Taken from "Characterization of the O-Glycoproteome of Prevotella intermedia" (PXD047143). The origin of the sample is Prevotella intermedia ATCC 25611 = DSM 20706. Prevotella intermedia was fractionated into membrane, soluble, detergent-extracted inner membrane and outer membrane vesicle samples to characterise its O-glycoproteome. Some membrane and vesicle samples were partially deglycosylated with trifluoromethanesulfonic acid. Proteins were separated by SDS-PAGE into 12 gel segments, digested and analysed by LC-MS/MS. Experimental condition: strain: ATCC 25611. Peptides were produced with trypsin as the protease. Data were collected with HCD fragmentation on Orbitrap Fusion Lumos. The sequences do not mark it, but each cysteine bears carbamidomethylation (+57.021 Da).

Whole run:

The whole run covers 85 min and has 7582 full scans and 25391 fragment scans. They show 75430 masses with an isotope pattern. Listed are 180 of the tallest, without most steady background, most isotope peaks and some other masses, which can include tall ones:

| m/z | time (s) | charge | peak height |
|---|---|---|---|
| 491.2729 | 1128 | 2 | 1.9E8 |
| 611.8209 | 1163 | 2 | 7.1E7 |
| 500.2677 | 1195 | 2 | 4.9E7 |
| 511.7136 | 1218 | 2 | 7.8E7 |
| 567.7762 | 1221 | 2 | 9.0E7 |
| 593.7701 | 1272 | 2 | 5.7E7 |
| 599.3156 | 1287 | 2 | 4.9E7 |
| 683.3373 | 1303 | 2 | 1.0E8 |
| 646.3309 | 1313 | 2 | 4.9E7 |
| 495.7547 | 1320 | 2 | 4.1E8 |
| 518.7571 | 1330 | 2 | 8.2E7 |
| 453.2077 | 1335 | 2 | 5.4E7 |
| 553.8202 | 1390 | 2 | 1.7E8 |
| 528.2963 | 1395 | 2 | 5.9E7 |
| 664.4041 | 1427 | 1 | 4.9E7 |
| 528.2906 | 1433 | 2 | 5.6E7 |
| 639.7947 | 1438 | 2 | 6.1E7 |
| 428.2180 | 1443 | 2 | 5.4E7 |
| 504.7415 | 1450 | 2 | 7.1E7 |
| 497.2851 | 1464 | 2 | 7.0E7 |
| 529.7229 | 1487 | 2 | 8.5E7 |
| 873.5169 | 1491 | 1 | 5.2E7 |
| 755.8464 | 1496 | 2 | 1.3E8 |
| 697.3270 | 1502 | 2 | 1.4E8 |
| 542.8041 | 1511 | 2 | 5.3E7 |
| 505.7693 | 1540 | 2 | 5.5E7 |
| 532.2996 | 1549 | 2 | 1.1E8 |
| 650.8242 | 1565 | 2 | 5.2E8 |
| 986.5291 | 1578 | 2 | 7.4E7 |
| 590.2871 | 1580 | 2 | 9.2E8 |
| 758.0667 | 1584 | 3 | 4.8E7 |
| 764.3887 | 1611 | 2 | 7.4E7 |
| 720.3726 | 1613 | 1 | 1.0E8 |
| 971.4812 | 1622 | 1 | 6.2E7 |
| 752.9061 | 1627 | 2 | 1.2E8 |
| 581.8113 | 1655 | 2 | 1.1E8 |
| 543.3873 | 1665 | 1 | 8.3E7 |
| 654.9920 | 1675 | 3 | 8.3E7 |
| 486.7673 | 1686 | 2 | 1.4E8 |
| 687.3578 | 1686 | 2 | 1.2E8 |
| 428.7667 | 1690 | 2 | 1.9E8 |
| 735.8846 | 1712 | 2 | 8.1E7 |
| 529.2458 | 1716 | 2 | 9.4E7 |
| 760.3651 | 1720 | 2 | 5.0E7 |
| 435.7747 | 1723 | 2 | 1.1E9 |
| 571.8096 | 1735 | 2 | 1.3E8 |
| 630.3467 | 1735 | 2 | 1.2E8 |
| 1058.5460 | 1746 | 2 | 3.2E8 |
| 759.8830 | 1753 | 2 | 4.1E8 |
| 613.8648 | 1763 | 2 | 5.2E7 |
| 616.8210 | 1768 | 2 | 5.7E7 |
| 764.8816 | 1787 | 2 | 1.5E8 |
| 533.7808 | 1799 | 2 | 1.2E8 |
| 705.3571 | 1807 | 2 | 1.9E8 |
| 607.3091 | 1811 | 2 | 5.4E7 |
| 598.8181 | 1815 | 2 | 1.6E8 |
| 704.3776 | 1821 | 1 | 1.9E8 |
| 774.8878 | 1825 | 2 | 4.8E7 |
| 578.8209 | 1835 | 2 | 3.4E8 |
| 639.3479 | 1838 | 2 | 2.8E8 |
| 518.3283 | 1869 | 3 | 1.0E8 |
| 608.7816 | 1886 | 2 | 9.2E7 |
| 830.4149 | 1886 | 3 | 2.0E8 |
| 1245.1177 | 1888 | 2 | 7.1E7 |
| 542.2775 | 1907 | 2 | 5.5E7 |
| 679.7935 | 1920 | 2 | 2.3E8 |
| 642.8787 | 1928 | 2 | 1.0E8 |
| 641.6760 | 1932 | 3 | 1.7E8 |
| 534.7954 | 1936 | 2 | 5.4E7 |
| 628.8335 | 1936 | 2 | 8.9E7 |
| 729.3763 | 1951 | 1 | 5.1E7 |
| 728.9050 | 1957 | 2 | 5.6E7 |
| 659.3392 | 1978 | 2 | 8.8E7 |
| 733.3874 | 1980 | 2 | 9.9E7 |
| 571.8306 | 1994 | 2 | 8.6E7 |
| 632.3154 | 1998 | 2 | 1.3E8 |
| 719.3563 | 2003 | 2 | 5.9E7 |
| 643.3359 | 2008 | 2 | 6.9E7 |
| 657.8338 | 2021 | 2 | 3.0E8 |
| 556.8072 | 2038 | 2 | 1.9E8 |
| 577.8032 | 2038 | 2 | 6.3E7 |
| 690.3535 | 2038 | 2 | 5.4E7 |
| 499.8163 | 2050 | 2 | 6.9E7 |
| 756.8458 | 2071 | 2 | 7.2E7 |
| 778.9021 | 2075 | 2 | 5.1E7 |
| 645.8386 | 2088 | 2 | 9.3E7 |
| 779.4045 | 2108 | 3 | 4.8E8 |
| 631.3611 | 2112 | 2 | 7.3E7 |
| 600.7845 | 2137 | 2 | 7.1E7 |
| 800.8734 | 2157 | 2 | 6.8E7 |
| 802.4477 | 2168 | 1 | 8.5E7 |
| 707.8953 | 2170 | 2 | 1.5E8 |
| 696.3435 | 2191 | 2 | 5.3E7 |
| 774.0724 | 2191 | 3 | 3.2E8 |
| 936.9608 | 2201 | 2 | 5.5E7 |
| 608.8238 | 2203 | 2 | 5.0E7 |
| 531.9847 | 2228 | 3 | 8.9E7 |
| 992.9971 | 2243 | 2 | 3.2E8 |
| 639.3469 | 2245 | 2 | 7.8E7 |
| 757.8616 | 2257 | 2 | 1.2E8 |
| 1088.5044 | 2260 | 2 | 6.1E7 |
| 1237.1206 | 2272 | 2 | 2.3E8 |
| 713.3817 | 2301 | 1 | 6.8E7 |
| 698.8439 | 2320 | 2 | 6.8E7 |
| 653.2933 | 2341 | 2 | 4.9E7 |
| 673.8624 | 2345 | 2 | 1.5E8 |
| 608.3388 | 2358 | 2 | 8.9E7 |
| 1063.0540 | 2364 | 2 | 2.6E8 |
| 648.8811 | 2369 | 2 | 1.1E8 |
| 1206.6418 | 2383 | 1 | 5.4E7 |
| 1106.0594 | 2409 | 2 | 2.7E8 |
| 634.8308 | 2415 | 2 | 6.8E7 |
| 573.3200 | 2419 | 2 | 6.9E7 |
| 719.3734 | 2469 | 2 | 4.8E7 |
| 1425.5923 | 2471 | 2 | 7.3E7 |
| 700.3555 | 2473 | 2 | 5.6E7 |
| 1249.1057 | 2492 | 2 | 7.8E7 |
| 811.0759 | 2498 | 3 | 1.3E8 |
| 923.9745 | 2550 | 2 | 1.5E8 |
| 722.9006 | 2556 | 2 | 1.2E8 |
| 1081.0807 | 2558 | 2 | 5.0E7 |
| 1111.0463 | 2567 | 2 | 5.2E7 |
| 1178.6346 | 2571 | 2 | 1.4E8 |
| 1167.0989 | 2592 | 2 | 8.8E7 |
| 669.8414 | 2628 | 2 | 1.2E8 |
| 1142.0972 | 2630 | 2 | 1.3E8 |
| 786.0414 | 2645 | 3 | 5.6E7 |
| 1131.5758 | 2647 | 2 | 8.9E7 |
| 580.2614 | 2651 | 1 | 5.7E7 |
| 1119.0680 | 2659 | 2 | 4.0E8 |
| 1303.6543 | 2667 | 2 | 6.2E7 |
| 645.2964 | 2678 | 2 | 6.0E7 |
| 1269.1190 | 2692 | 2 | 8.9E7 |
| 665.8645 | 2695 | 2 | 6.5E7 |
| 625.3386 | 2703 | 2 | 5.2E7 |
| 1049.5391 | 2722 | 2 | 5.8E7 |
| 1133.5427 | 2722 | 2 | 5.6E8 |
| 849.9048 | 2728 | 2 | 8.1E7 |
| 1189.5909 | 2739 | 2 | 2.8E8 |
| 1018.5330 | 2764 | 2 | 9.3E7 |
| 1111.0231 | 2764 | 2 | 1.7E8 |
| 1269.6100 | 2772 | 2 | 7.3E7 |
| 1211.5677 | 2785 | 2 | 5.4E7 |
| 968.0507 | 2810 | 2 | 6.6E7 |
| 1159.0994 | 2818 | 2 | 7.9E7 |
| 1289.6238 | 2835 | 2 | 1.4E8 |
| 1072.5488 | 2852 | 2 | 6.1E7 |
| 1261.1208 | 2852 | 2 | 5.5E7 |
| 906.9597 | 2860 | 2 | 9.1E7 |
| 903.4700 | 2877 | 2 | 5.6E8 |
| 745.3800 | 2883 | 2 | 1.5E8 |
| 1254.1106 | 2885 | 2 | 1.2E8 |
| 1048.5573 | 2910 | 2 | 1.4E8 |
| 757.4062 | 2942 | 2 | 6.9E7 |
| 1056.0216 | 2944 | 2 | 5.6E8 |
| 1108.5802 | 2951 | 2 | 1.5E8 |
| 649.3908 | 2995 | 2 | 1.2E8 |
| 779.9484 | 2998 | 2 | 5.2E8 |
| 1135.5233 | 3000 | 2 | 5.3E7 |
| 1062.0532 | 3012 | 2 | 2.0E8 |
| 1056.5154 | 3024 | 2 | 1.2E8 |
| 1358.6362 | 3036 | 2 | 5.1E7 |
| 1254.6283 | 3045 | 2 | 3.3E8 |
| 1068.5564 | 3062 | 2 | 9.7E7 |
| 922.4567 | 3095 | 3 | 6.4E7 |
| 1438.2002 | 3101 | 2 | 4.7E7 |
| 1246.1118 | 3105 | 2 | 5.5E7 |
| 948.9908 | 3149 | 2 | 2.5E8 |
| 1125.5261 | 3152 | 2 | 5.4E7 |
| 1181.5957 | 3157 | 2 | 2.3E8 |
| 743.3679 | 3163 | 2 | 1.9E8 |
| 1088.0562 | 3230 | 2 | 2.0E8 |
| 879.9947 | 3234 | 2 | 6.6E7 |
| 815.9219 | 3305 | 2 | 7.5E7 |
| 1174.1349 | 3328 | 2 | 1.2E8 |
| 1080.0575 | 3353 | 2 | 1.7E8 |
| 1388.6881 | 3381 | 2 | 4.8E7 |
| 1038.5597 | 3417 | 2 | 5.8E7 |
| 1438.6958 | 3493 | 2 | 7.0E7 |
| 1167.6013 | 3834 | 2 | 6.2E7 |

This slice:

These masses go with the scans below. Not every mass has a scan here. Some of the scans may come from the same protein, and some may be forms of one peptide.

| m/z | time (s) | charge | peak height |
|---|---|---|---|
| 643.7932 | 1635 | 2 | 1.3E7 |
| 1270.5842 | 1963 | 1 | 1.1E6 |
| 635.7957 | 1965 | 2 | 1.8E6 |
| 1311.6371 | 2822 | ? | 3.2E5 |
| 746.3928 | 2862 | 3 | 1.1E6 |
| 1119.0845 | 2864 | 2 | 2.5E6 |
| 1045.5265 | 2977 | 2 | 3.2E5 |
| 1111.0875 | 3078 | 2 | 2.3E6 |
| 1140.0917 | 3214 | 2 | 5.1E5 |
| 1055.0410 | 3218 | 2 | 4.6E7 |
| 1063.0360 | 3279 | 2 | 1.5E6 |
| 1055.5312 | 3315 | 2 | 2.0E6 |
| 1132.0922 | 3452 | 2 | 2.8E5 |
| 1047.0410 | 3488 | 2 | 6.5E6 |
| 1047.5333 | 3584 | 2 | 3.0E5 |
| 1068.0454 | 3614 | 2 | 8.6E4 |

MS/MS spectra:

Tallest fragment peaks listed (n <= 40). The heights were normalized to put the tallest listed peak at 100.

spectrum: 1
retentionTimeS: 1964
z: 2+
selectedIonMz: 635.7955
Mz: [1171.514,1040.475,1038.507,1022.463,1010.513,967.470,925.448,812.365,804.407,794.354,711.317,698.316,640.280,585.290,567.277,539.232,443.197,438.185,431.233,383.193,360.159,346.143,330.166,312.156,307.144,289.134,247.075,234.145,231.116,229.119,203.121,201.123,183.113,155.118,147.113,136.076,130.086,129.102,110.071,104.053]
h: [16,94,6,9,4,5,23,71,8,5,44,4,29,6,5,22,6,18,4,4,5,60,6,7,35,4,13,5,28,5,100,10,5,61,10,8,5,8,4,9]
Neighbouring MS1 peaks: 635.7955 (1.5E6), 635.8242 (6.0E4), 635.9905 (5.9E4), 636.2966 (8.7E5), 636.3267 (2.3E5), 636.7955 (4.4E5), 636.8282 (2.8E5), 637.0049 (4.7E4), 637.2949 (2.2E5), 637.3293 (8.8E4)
Interpretation: VMDLTATTMCK, 0.99
Ions assigned: 203.121 = a2+ | 1040.475 = y9+ | 812.365 = y7+ | 346.143 = b3+ | 711.317 = y6+ | 307.144 = y2+ | 640.280 = y5+ | 231.116 = b2+ | 925.448 = y8+ | 539.232 = y4+ | 438.185 = y3+ | 1171.514 = y10+ | 247.075 = MD internal | 201.123 = DL-CO internal | 147.113 = y1+ | 1022.463 = y9-H2O+ | 104.053 = Imm-M | 129.102 = y1-H2O+ | 312.156 = DLT-H2O internal | 330.166 = DLT internal | 229.119 = DL internal | 360.159 = MDL internal | 130.086 = y1-NH3+ | 794.354 = y7-H2O+ | 289.134 = y2-H2O+

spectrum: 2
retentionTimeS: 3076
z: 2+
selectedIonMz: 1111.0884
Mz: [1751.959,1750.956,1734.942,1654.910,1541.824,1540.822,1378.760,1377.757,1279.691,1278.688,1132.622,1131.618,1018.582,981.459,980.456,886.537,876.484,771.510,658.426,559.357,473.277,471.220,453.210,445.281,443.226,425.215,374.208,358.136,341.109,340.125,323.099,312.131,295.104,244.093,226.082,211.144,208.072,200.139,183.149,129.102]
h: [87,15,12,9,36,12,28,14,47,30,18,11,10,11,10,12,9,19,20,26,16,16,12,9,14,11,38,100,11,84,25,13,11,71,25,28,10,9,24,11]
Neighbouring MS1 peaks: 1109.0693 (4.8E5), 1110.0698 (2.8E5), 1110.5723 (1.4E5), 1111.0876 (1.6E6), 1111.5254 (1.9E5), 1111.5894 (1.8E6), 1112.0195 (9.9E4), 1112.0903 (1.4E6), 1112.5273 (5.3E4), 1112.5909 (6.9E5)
Interpretation: ENNLPIYVFNMDIVGNLKK, 0.99
Ions assigned: 358.136 = b3+ | 340.125 = b3-H2O+ | 244.093 = b2+ | 1279.691 = y11+ isotope | 374.208 = PIY internal | 1278.688 = y11+ | 211.144 = LP internal | 559.357 = y5+ | 226.082 = b2-H2O+ | 183.149 = LP-CO internal | 658.426 = y6+ | 771.510 = y7+ | 471.220 = b4+ | 473.277 = PIYV internal | 1750.956 = y15+ | 1377.757 = y12+ | 443.226 = a4+ | 1540.822 = y13+ | 886.537 = y8+ | 453.210 = b4-H2O+ | 1131.618 = y10+ | 341.109 = b3-NH3+ | 129.102 = y1-H2O+

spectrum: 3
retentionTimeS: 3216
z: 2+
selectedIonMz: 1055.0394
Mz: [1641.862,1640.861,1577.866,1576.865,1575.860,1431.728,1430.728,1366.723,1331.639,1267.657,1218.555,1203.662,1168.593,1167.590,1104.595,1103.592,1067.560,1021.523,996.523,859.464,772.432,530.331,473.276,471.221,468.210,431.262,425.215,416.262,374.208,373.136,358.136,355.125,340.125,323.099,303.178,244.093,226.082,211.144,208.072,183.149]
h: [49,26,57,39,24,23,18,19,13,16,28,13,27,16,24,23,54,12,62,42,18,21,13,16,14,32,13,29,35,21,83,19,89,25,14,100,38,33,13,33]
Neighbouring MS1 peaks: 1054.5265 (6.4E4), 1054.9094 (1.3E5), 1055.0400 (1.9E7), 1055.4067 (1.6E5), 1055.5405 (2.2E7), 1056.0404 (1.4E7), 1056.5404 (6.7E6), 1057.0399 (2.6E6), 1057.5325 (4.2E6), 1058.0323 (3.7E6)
Compared with scan 2, the neutral mass is about 112.10 Da lighter. The peaks in common include that scan's b2+, b3+ and b4+.
Interpretation: ENNLPIYVFNM(ox)DIVGNLK, 0.90
Ions assigned: 244.093 = b2+ | 340.125 = b3-H2O+ | 358.136 = b3+ | 226.082 = b2-H2O+ | 374.208 = PIY internal | 431.262 = y4+ | 530.331 = y5+ | 471.221 = b4+ | 473.276 = PIYV internal

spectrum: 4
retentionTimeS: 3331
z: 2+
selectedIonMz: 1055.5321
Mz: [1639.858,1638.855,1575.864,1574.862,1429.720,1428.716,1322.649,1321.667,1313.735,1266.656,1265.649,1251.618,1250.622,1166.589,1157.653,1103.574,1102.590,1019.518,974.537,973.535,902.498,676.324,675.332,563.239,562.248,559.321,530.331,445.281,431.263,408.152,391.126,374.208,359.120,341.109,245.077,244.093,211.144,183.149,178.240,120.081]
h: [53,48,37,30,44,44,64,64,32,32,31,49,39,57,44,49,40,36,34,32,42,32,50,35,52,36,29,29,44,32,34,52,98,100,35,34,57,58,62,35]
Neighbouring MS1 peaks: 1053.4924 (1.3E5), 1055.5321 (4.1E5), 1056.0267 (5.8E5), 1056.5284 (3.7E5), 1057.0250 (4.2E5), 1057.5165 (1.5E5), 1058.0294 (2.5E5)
Against scan 3, the neutral mass is about 0.99 Da heavier. Shared peaks include that scan's b2+, y4+ and y5+. Moved by the same mass: scan 3's b3+ to 359.120.
Interpretation: ENN(deam)LPIYVFNM(ox)DIVGNLK, 0.80; alternatively EN(deam)NLPIYVFNM(ox)DIVGNLK, 0.20
These differ only in where the modification sits.
Ions assigned for the first candidate: 341.109 = b3-H2O+ | 359.120 = b3+ | 1166.589 = y10+ | 1639.858 = y14+ isotope | 374.208 = PIY internal | 1638.855 = y14+ | 1429.720 = y12+ isotope | 1428.716 = y12+ | 431.263 = y4+ | 1102.590 = y10-CH4SO+ | 1575.864 = y14-CH4SO+ isotope | 1019.518 = y9+ | 120.081 = Imm-F | 244.093 = b2+ | 1266.656 = y11+ isotope | 1265.649 = y11+ | 1574.862 = y14-CH4SO+ | 530.331 = y5+

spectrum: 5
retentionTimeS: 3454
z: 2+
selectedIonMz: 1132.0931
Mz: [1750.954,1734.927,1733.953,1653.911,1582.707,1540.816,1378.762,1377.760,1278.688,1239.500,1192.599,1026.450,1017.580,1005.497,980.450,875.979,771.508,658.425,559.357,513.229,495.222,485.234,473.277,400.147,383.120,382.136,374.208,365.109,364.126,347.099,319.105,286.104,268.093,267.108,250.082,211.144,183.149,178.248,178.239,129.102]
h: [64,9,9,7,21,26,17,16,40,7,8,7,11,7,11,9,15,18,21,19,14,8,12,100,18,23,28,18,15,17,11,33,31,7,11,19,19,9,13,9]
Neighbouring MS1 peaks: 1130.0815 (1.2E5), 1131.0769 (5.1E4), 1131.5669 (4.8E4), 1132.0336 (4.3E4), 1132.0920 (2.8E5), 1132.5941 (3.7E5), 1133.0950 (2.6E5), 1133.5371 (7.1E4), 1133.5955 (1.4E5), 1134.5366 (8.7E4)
Interpretation: (ac)-ENNLPIYVFNMDIVGNLKK, 0.45
Ions assigned: 400.147 = b3+ | 1750.954 = y15+ | 1278.688 = y11+ | 286.104 = b2+ | 268.093 = b2-H2O+ | 374.208 = PIY internal | 1540.816 = y13+ | 382.136 = b3-H2O+ | 559.357 = y5+ | 513.229 = b4+ | 183.149 = LP-CO internal | 211.144 = LP internal | 383.120 = b3-NH3+ | 658.425 = y6+ | 1378.762 = y12+ isotope | 1377.760 = y12+ | 771.508 = y7+ | 495.222 = b4-H2O+ | 473.277 = PIYV internal | 1017.580 = y9+ | 1733.953 = y15-NH3+ | 875.979 = y15++ | 129.102 = y1-H2O+ | 485.234 = a4+ | 1653.911 = y14+

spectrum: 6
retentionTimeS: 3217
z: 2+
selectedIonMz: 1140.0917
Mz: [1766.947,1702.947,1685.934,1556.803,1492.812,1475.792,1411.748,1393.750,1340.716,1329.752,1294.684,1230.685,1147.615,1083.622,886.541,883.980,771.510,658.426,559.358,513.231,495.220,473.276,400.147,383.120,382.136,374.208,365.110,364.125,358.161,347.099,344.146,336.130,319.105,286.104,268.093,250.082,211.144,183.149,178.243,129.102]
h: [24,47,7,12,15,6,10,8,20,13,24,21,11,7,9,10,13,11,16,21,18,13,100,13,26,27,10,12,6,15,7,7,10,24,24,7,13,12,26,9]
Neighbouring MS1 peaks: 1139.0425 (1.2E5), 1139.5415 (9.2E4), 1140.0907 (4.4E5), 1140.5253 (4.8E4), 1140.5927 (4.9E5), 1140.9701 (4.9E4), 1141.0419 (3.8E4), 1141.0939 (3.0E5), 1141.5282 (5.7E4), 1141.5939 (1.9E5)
Against scan 2, this peptide measures about 58.01 Da heavier. The peaks in common include that scan's y5+, y6+, y7+ and y8+.
Interpretation: (ac)-ENNLPIYVFNM(ox)DIVGNLKK, 0.60
Ions assigned: 400.147 = b3+ | 1702.947 = y15-CH4SO+ | 374.208 = PIY internal | 382.136 = b3-H2O+ | 1766.947 = y15+ | 1294.684 = y11+ | 268.093 = b2-H2O+ | 286.104 = b2+ | 1230.685 = y11-CH4SO+ | 513.231 = b4+ | 495.220 = b4-H2O+ | 559.358 = y5+ | 1492.812 = y13-CH4SO+ | 771.510 = y7+ | 1329.752 = y12-CH4SO+ | 383.120 = b3-NH3+ | 473.276 = PIYV internal | 211.144 = LP internal | 1556.803 = y13+ | 183.149 = LP-CO internal | 1147.615 = y10+ | 658.426 = y6+ | 883.980 = y15++ | 886.541 = y8+ | 129.102 = y1-H2O+ | 1393.750 = y12+ | 1083.622 = y10-CH4SO+

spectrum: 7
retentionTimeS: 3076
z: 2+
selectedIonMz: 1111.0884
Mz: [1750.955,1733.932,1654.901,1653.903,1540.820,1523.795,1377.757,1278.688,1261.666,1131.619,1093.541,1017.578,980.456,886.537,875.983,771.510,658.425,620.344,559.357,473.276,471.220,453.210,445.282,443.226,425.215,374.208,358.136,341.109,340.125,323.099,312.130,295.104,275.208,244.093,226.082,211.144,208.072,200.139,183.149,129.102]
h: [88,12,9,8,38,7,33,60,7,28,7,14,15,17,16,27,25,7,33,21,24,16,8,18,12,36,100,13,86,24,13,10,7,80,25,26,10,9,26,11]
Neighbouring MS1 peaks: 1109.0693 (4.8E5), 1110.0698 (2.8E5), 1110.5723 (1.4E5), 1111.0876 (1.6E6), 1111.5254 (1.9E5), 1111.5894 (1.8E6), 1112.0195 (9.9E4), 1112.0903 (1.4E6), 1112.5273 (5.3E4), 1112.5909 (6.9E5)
The same precursor as scan 2 and at about the same time. Recurring here: scan 2's y6+, y7+, y8+, y10+, y11+, y12+, y13+ and y15+.
Interpretation: ENNLPIYVFNMDIVGNLKK, 0.99
Ions assigned: 358.136 = b3+ | 1750.955 = y15+ | 340.125 = b3-H2O+ | 244.093 = b2+ | 1278.688 = y11+ | 1540.820 = y13+ | 374.208 = PIY internal | 559.357 = y5+ | 1377.757 = y12+ | 1131.619 = y10+ | 771.510 = y7+ | 183.149 = LP-CO internal | 211.144 = LP internal | 226.082 = b2-H2O+ | 658.425 = y6+ | 471.220 = b4+ | 473.276 = PIYV internal | 443.226 = a4+ | 886.537 = y8+ | 453.210 = b4-H2O+ | 875.983 = y15++ | 1017.578 = y9+ | 341.109 = b3-NH3+ | 1733.932 = y15-NH3+ | 129.102 = y1-H2O+ | 1654.901 = y14+ isotope | 1653.903 = y14+ | 620.344 = PIYVF internal | 1261.666 = y11-NH3+ | 1523.795 = y13-NH3+ | 275.208 = y2+

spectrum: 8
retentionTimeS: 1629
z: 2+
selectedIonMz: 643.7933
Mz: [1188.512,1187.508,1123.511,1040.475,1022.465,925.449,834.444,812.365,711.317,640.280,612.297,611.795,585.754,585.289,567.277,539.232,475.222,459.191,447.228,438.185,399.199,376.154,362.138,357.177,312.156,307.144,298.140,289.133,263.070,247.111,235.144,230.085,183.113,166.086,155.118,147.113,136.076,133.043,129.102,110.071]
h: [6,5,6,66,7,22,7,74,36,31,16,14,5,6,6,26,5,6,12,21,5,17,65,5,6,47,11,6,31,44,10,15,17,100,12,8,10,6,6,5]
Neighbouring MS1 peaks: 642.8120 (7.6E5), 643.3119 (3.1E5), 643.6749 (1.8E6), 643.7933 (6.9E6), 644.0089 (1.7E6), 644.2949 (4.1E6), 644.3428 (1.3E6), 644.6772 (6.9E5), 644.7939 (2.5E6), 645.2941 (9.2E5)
Compared with scan 1, this peptide measures about 16.00 Da heavier. Recurring here: that scan's y2+, y3+, y4+, y5+, y6+, y7+, y8+ and y9+. Moved by the same mass: scan 1's b2+ to 247.111, b3+ to 362.138, y10+ to 1187.508.
Interpretation: VM(ox)DLTATTMCK, 0.99
Ions assigned: 812.365 = y7+ | 1040.475 = y9+ | 362.138 = b3+ | 307.144 = y2+ | 247.111 = b2+ | 711.317 = y6+ | 640.280 = y5+ | 263.070 = M(ox)D internal | 539.232 = y4+ | 925.449 = y8+ | 438.185 = y3+ | 376.154 = M(ox)DL internal | 183.113 = b2-CH4SO+ | 612.297 = parent-CH4SO++ isotope | 611.795 = parent-CH4SO++ | 447.228 = a4+ | 298.140 = b3-CH4SO+ | 147.113 = y1+ | 1022.465 = y9-H2O+ | 289.133 = y2-H2O+ | 1123.511 = y10-CH4SO+ | 1188.512 = y10+ isotope | 133.043 = Imm-C(cam) | 129.102 = y1-H2O+ | 475.222 = b4+ | 1187.508 = y10+

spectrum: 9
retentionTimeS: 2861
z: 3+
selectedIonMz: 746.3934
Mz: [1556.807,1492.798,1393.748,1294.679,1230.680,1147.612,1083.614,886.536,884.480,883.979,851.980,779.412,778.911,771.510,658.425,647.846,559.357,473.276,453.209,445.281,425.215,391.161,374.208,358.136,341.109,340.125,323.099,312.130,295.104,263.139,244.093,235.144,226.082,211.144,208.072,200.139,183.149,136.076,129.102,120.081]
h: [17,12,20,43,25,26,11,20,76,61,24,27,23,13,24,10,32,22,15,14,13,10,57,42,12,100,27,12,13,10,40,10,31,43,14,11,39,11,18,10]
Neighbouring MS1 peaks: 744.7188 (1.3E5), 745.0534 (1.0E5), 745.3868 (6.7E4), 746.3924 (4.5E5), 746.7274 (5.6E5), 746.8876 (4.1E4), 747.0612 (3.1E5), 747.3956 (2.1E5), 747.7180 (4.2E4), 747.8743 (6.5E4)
Compared with scan 2, this peptide measures about 16.00 Da heavier. The peaks in common include scan 2's b2+, b3+, y5+, y6+, y7+ and y8+. Shifted by that mass: that scan's y10+ to 1147.612, y11+ to 1294.679, y12+ to 1393.748, y13+ to 1556.807.
Interpretation: ENNLPIYVFNM(ox)DIVGNLKK, 0.99
Ions assigned: 340.125 = b3-H2O+ | 884.480 = y15++ isotope | 883.979 = y15++ | 374.208 = PIY internal | 1294.679 = y11+ | 211.144 = LP internal | 358.136 = b3+ | 244.093 = b2+ | 183.149 = LP-CO internal | 559.357 = y5+ | 226.082 = b2-H2O+ | 779.412 = y13++ isotope | 1147.612 = y10+ | 1230.680 = y11-CH4SO+ | 658.425 = y6+ | 851.980 = y15-CH4SO++ | 778.911 = y13++ | 473.276 = PIYV internal | 1393.748 = y12+ | 886.536 = y8+ | 129.102 = y1-H2O+ | 1556.807 = y13+ | 453.209 = b4-H2O+ | 771.510 = y7+ | 341.109 = b3-NH3+ | 1083.614 = y10-CH4SO+ | 136.076 = Imm-Y | 235.144 = YV-CO internal | 647.846 = y11++ | 263.139 = YV internal | 120.081 = Imm-F

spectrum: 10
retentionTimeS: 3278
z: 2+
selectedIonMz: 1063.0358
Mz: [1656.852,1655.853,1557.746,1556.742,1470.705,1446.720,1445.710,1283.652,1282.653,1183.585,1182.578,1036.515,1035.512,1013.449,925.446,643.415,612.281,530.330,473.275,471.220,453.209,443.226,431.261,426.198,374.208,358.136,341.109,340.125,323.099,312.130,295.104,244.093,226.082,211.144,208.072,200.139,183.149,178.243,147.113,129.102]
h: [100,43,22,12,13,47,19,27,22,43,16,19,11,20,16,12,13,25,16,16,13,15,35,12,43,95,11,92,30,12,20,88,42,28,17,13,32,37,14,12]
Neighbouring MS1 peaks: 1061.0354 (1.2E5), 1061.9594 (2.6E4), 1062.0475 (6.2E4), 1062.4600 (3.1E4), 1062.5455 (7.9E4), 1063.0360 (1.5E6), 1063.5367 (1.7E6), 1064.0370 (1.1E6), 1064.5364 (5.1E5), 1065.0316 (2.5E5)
Compared with scan 3, this peptide measures about 15.99 Da heavier. The peaks in common include that scan's b2+, b3+, b4+, y4+ and y5+.
Interpretation: ENNLPIYVFNM(diox)DIVGNLK, 0.90
Ions assigned: 358.136 = b3+ | 340.125 = b3-H2O+ | 244.093 = b2+ | 374.208 = PIY internal | 226.082 = b2-H2O+ | 431.261 = y4+ | 183.149 = LP-CO internal | 211.144 = LP internal | 530.330 = y5+ | 471.220 = b4+ | 473.275 = PIYV internal | 1182.578 = y10+ | 443.226 = a4+ | 147.113 = y1+ | 453.209 = b4-H2O+ | 643.415 = y6+ | 129.102 = y1-H2O+ | 1035.512 = y9+ | 341.109 = b3-NH3+

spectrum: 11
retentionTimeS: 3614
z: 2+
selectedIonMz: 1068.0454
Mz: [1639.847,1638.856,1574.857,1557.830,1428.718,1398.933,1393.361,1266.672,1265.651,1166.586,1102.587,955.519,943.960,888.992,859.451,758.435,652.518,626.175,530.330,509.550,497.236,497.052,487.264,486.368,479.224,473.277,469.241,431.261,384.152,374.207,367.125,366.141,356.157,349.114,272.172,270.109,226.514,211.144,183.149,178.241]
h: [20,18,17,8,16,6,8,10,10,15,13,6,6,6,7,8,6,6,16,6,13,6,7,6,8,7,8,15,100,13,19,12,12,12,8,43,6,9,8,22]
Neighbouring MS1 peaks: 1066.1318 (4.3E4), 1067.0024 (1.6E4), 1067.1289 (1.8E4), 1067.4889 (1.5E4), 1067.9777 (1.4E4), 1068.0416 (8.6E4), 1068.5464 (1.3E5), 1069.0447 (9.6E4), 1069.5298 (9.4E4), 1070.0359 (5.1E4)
Relative to scan 3, the neutral mass is about 26.01 Da heavier. Shared peaks include that scan's y4+ and y5+. Moved by the same mass: that scan's b2+ to 270.109, b3+ to 384.152, b4+ to 497.236.
Interpretation: (+26)-ENNLPIYVFNM(ox)DIVGNLK, 0.90
Ions assigned: 384.152 = b3+ | 270.109 = b2+ | 1639.847 = y14+ isotope | 367.125 = b3-NH3+ | 1638.856 = y14+ | 1574.857 = y14-CH4SO+ | 530.330 = y5+ | 1428.718 = y12+ | 431.261 = y4+ | 1166.586 = y10+ | 1102.587 = y10-CH4SO+ | 374.207 = PIY internal | 497.236 = b4+ | 366.141 = b3-H2O+ | 356.157 = a3+ | 1265.651 = y11+ | 211.144 = LP internal | 469.241 = a4+ | 758.435 = y7+ | 479.224 = b4-H2O+ | 183.149 = LP-CO internal | 473.277 = PIYV internal | 955.519 = y9-CH4SO+

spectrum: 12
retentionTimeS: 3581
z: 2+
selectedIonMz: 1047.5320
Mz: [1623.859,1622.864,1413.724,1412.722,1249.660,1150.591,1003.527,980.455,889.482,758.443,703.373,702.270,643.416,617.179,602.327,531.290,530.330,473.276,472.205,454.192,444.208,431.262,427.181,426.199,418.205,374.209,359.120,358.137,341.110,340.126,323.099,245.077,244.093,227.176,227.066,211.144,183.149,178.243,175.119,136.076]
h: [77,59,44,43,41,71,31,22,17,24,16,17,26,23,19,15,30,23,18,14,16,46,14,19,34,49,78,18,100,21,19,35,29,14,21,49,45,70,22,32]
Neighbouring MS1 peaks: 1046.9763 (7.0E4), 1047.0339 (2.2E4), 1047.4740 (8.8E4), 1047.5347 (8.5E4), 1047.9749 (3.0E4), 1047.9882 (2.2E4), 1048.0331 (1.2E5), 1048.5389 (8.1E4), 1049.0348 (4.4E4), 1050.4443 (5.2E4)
Relative to scan 10, the neutral mass is about 31.01 Da lighter. The peaks in common include that scan's y4+, y5+ and y6+.
Interpretation: EN(deam)NLPIYVFNMDIVGNLK, 0.65; alternatively ENN(deam)LPIYVFNMDIVGNLK, 0.30
These differ only in where the modification sits.
Ions assigned for the first candidate: 341.110 = b3-H2O+ | 359.120 = b3+ | 1623.859 = y14+ isotope | 1150.591 = y10+ | 1622.864 = y14+ | 374.209 = PIY internal | 211.144 = LP internal | 431.262 = y4+ | 183.149 = LP-CO internal | 1413.724 = y12+ isotope | 1412.722 = y12+ | 1249.660 = y11+ | 245.077 = b2+ | 136.076 = Imm-Y | 1003.527 = y9+ | 530.330 = y5+ | 643.416 = y6+ | 758.443 = y7+ | 473.276 = PIYV internal | 227.066 = b2-H2O+ | 472.205 = b4+ | 889.482 = y8+ | 444.208 = a4+ | 454.192 = b4-H2O+

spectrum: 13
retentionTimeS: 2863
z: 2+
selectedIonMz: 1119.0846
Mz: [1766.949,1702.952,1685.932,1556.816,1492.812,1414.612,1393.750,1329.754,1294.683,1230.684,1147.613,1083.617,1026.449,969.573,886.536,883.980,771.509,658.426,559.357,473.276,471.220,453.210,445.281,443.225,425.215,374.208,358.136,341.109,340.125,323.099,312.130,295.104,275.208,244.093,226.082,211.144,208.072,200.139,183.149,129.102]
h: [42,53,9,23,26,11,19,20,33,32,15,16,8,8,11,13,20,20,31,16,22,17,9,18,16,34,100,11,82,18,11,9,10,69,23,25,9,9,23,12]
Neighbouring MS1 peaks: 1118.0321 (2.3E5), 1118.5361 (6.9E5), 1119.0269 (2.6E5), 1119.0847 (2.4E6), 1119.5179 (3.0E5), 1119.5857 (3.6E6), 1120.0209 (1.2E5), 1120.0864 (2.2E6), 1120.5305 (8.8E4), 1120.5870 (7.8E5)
Same neutral mass as scan 9, in a different charge state and at about the same time. The peaks in common include scan 9's y6+, y7+, y8+, y10+, y11+, y12+, y13+ and y15++.
Interpretation: ENNLPIYVFNM(ox)DIVGNLKK, 0.99
Ions assigned: 358.136 = b3+ | 340.125 = b3-H2O+ | 244.093 = b2+ | 1702.952 = y15-CH4SO+ | 1766.949 = y15+ | 374.208 = PIY internal | 1294.683 = y11+ | 1230.684 = y11-CH4SO+ | 559.357 = y5+ | 1492.812 = y13-CH4SO+ | 211.144 = LP internal | 183.149 = LP-CO internal | 226.082 = b2-H2O+ | 1556.816 = y13+ | 471.220 = b4+ | 1329.754 = y12-CH4SO+ | 658.426 = y6+ | 771.509 = y7+ | 1393.750 = y12+ | 443.225 = a4+ | 453.210 = b4-H2O+ | 473.276 = PIYV internal | 1083.617 = y10-CH4SO+ | 1147.613 = y10+ | 883.980 = y15++ | 129.102 = y1-H2O+ | 341.109 = b3-NH3+ | 886.536 = y8+ | 275.208 = y2+ | 969.573 = y9-CH4SO+

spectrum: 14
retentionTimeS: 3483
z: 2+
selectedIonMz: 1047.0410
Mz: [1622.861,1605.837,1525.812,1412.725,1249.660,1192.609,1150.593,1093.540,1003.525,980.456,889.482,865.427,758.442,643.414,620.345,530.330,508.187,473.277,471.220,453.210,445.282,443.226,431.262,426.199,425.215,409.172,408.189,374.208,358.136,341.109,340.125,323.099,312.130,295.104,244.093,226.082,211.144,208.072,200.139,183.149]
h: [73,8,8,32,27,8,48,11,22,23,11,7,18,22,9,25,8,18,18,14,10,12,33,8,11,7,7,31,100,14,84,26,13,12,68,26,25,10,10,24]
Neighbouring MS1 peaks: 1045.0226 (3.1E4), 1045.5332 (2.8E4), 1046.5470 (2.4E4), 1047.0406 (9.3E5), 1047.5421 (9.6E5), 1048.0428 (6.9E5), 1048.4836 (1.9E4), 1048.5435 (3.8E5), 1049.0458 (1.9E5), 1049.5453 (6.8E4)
Compared with scan 3, the neutral mass is about 16.00 Da lighter. Shared peaks include scan 3's b2+, b3+, b4+, y4+ and y5+.
Interpretation: ENNLPIYVFNMDIVGNLK, 0.99
Ions assigned: 358.136 = b3+ | 340.125 = b3-H2O+ | 1622.861 = y14+ | 244.093 = b2+ | 1150.593 = y10+ | 431.262 = y4+ | 1412.725 = y12+ | 374.208 = PIY internal | 1249.660 = y11+ | 226.082 = b2-H2O+ | 530.330 = y5+ | 211.144 = LP internal | 183.149 = LP-CO internal | 1003.525 = y9+ | 643.414 = y6+ | 473.277 = PIYV internal | 758.442 = y7+ | 471.220 = b4+ | 453.210 = b4-H2O+ | 341.109 = b3-NH3+ | 443.226 = a4+ | 889.482 = y8+ | 620.345 = PIYVF internal | 508.187 = FNMD internal | 1605.837 = y14-NH3+ | 1525.812 = y13+

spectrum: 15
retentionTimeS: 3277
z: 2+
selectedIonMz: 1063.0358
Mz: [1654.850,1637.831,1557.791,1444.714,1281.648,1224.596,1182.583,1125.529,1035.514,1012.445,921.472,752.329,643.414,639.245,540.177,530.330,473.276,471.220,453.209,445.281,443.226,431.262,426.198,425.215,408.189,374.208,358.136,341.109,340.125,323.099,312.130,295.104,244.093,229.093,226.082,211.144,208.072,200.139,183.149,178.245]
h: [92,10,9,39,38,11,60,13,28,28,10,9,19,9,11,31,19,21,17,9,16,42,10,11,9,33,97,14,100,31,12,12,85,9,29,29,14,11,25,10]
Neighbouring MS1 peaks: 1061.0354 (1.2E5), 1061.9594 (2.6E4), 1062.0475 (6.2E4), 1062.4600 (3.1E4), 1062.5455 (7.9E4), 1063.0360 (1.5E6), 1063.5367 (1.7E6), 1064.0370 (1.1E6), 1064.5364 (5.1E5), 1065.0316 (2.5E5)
Same precursor as scan 10 and at about the same time. Shared peaks include that scan's b2+, b3+, b4+, y4+, y5+, y6+, y9+ and y10+.
Interpretation: ENNLPIYVFNM(diox)DIVGNLK, 0.90
Ions assigned: 340.125 = b3-H2O+ | 358.136 = b3+ | 1654.850 = y14+ | 244.093 = b2+ | 1182.583 = y10+ | 431.262 = y4+ | 1444.714 = y12+ | 1281.648 = y11+ | 374.208 = PIY internal | 530.330 = y5+ | 226.082 = b2-H2O+ | 211.144 = LP internal | 1035.514 = y9+ | 183.149 = LP-CO internal | 471.220 = b4+ | 473.276 = PIYV internal | 643.414 = y6+ | 453.209 = b4-H2O+ | 443.226 = a4+ | 341.109 = b3-NH3+ | 540.177 = FNM(diox)D internal | 921.472 = y8+ | 1637.831 = y14-NH3+ | 1557.791 = y13+ | 229.093 = NN internal

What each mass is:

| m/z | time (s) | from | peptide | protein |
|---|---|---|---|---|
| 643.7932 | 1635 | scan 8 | VM(ox)DLTATTMCK | pyrH |
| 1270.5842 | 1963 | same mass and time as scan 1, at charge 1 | VMDLTATTMCK | pyrH |
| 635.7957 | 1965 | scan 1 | VMDLTATTMCK | pyrH |
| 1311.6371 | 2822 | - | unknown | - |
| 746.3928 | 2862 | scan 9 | ENNLPIYVFNM(ox)DIVGNLKK | pyrH |
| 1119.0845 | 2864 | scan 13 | ENNLPIYVFNM(ox)DIVGNLKK | pyrH |
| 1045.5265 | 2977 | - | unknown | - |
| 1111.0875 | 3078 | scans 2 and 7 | ENNLPIYVFNMDIVGNLKK | pyrH |
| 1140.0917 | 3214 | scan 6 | (ac)-ENNLPIYVFNM(ox)DIVGNLKK (uncertain) | pyrH, if the peptide is right |
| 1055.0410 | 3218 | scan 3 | ENNLPIYVFNM(ox)DIVGNLK | pyrH |
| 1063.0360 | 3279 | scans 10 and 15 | ENNLPIYVFNM(diox)DIVGNLK | pyrH |
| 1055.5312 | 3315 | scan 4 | ENN(deam)LPIYVFNM(ox)DIVGNLK (site uncertain) | pyrH |
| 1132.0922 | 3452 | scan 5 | (ac)-ENNLPIYVFNMDIVGNLKK (only a guess) | pyrH, if the peptide is right |
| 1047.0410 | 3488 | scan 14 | ENNLPIYVFNMDIVGNLK | pyrH |
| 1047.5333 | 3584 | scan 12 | EN(deam)NLPIYVFNMDIVGNLK (site uncertain) | pyrH |
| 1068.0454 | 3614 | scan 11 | (+26)-ENNLPIYVFNM(ox)DIVGNLK | pyrH |

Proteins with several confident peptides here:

- Scans 1, 2, 3, 4, 7, 8, 9, 10, 11, 12, 13, 14 and 15: 3 peptides of Uridylate kinase (pyrH, A0A2A6EDY8). These scans cover residues 194-223 of its 236 residues. Scans 5 and 6 may belong here too.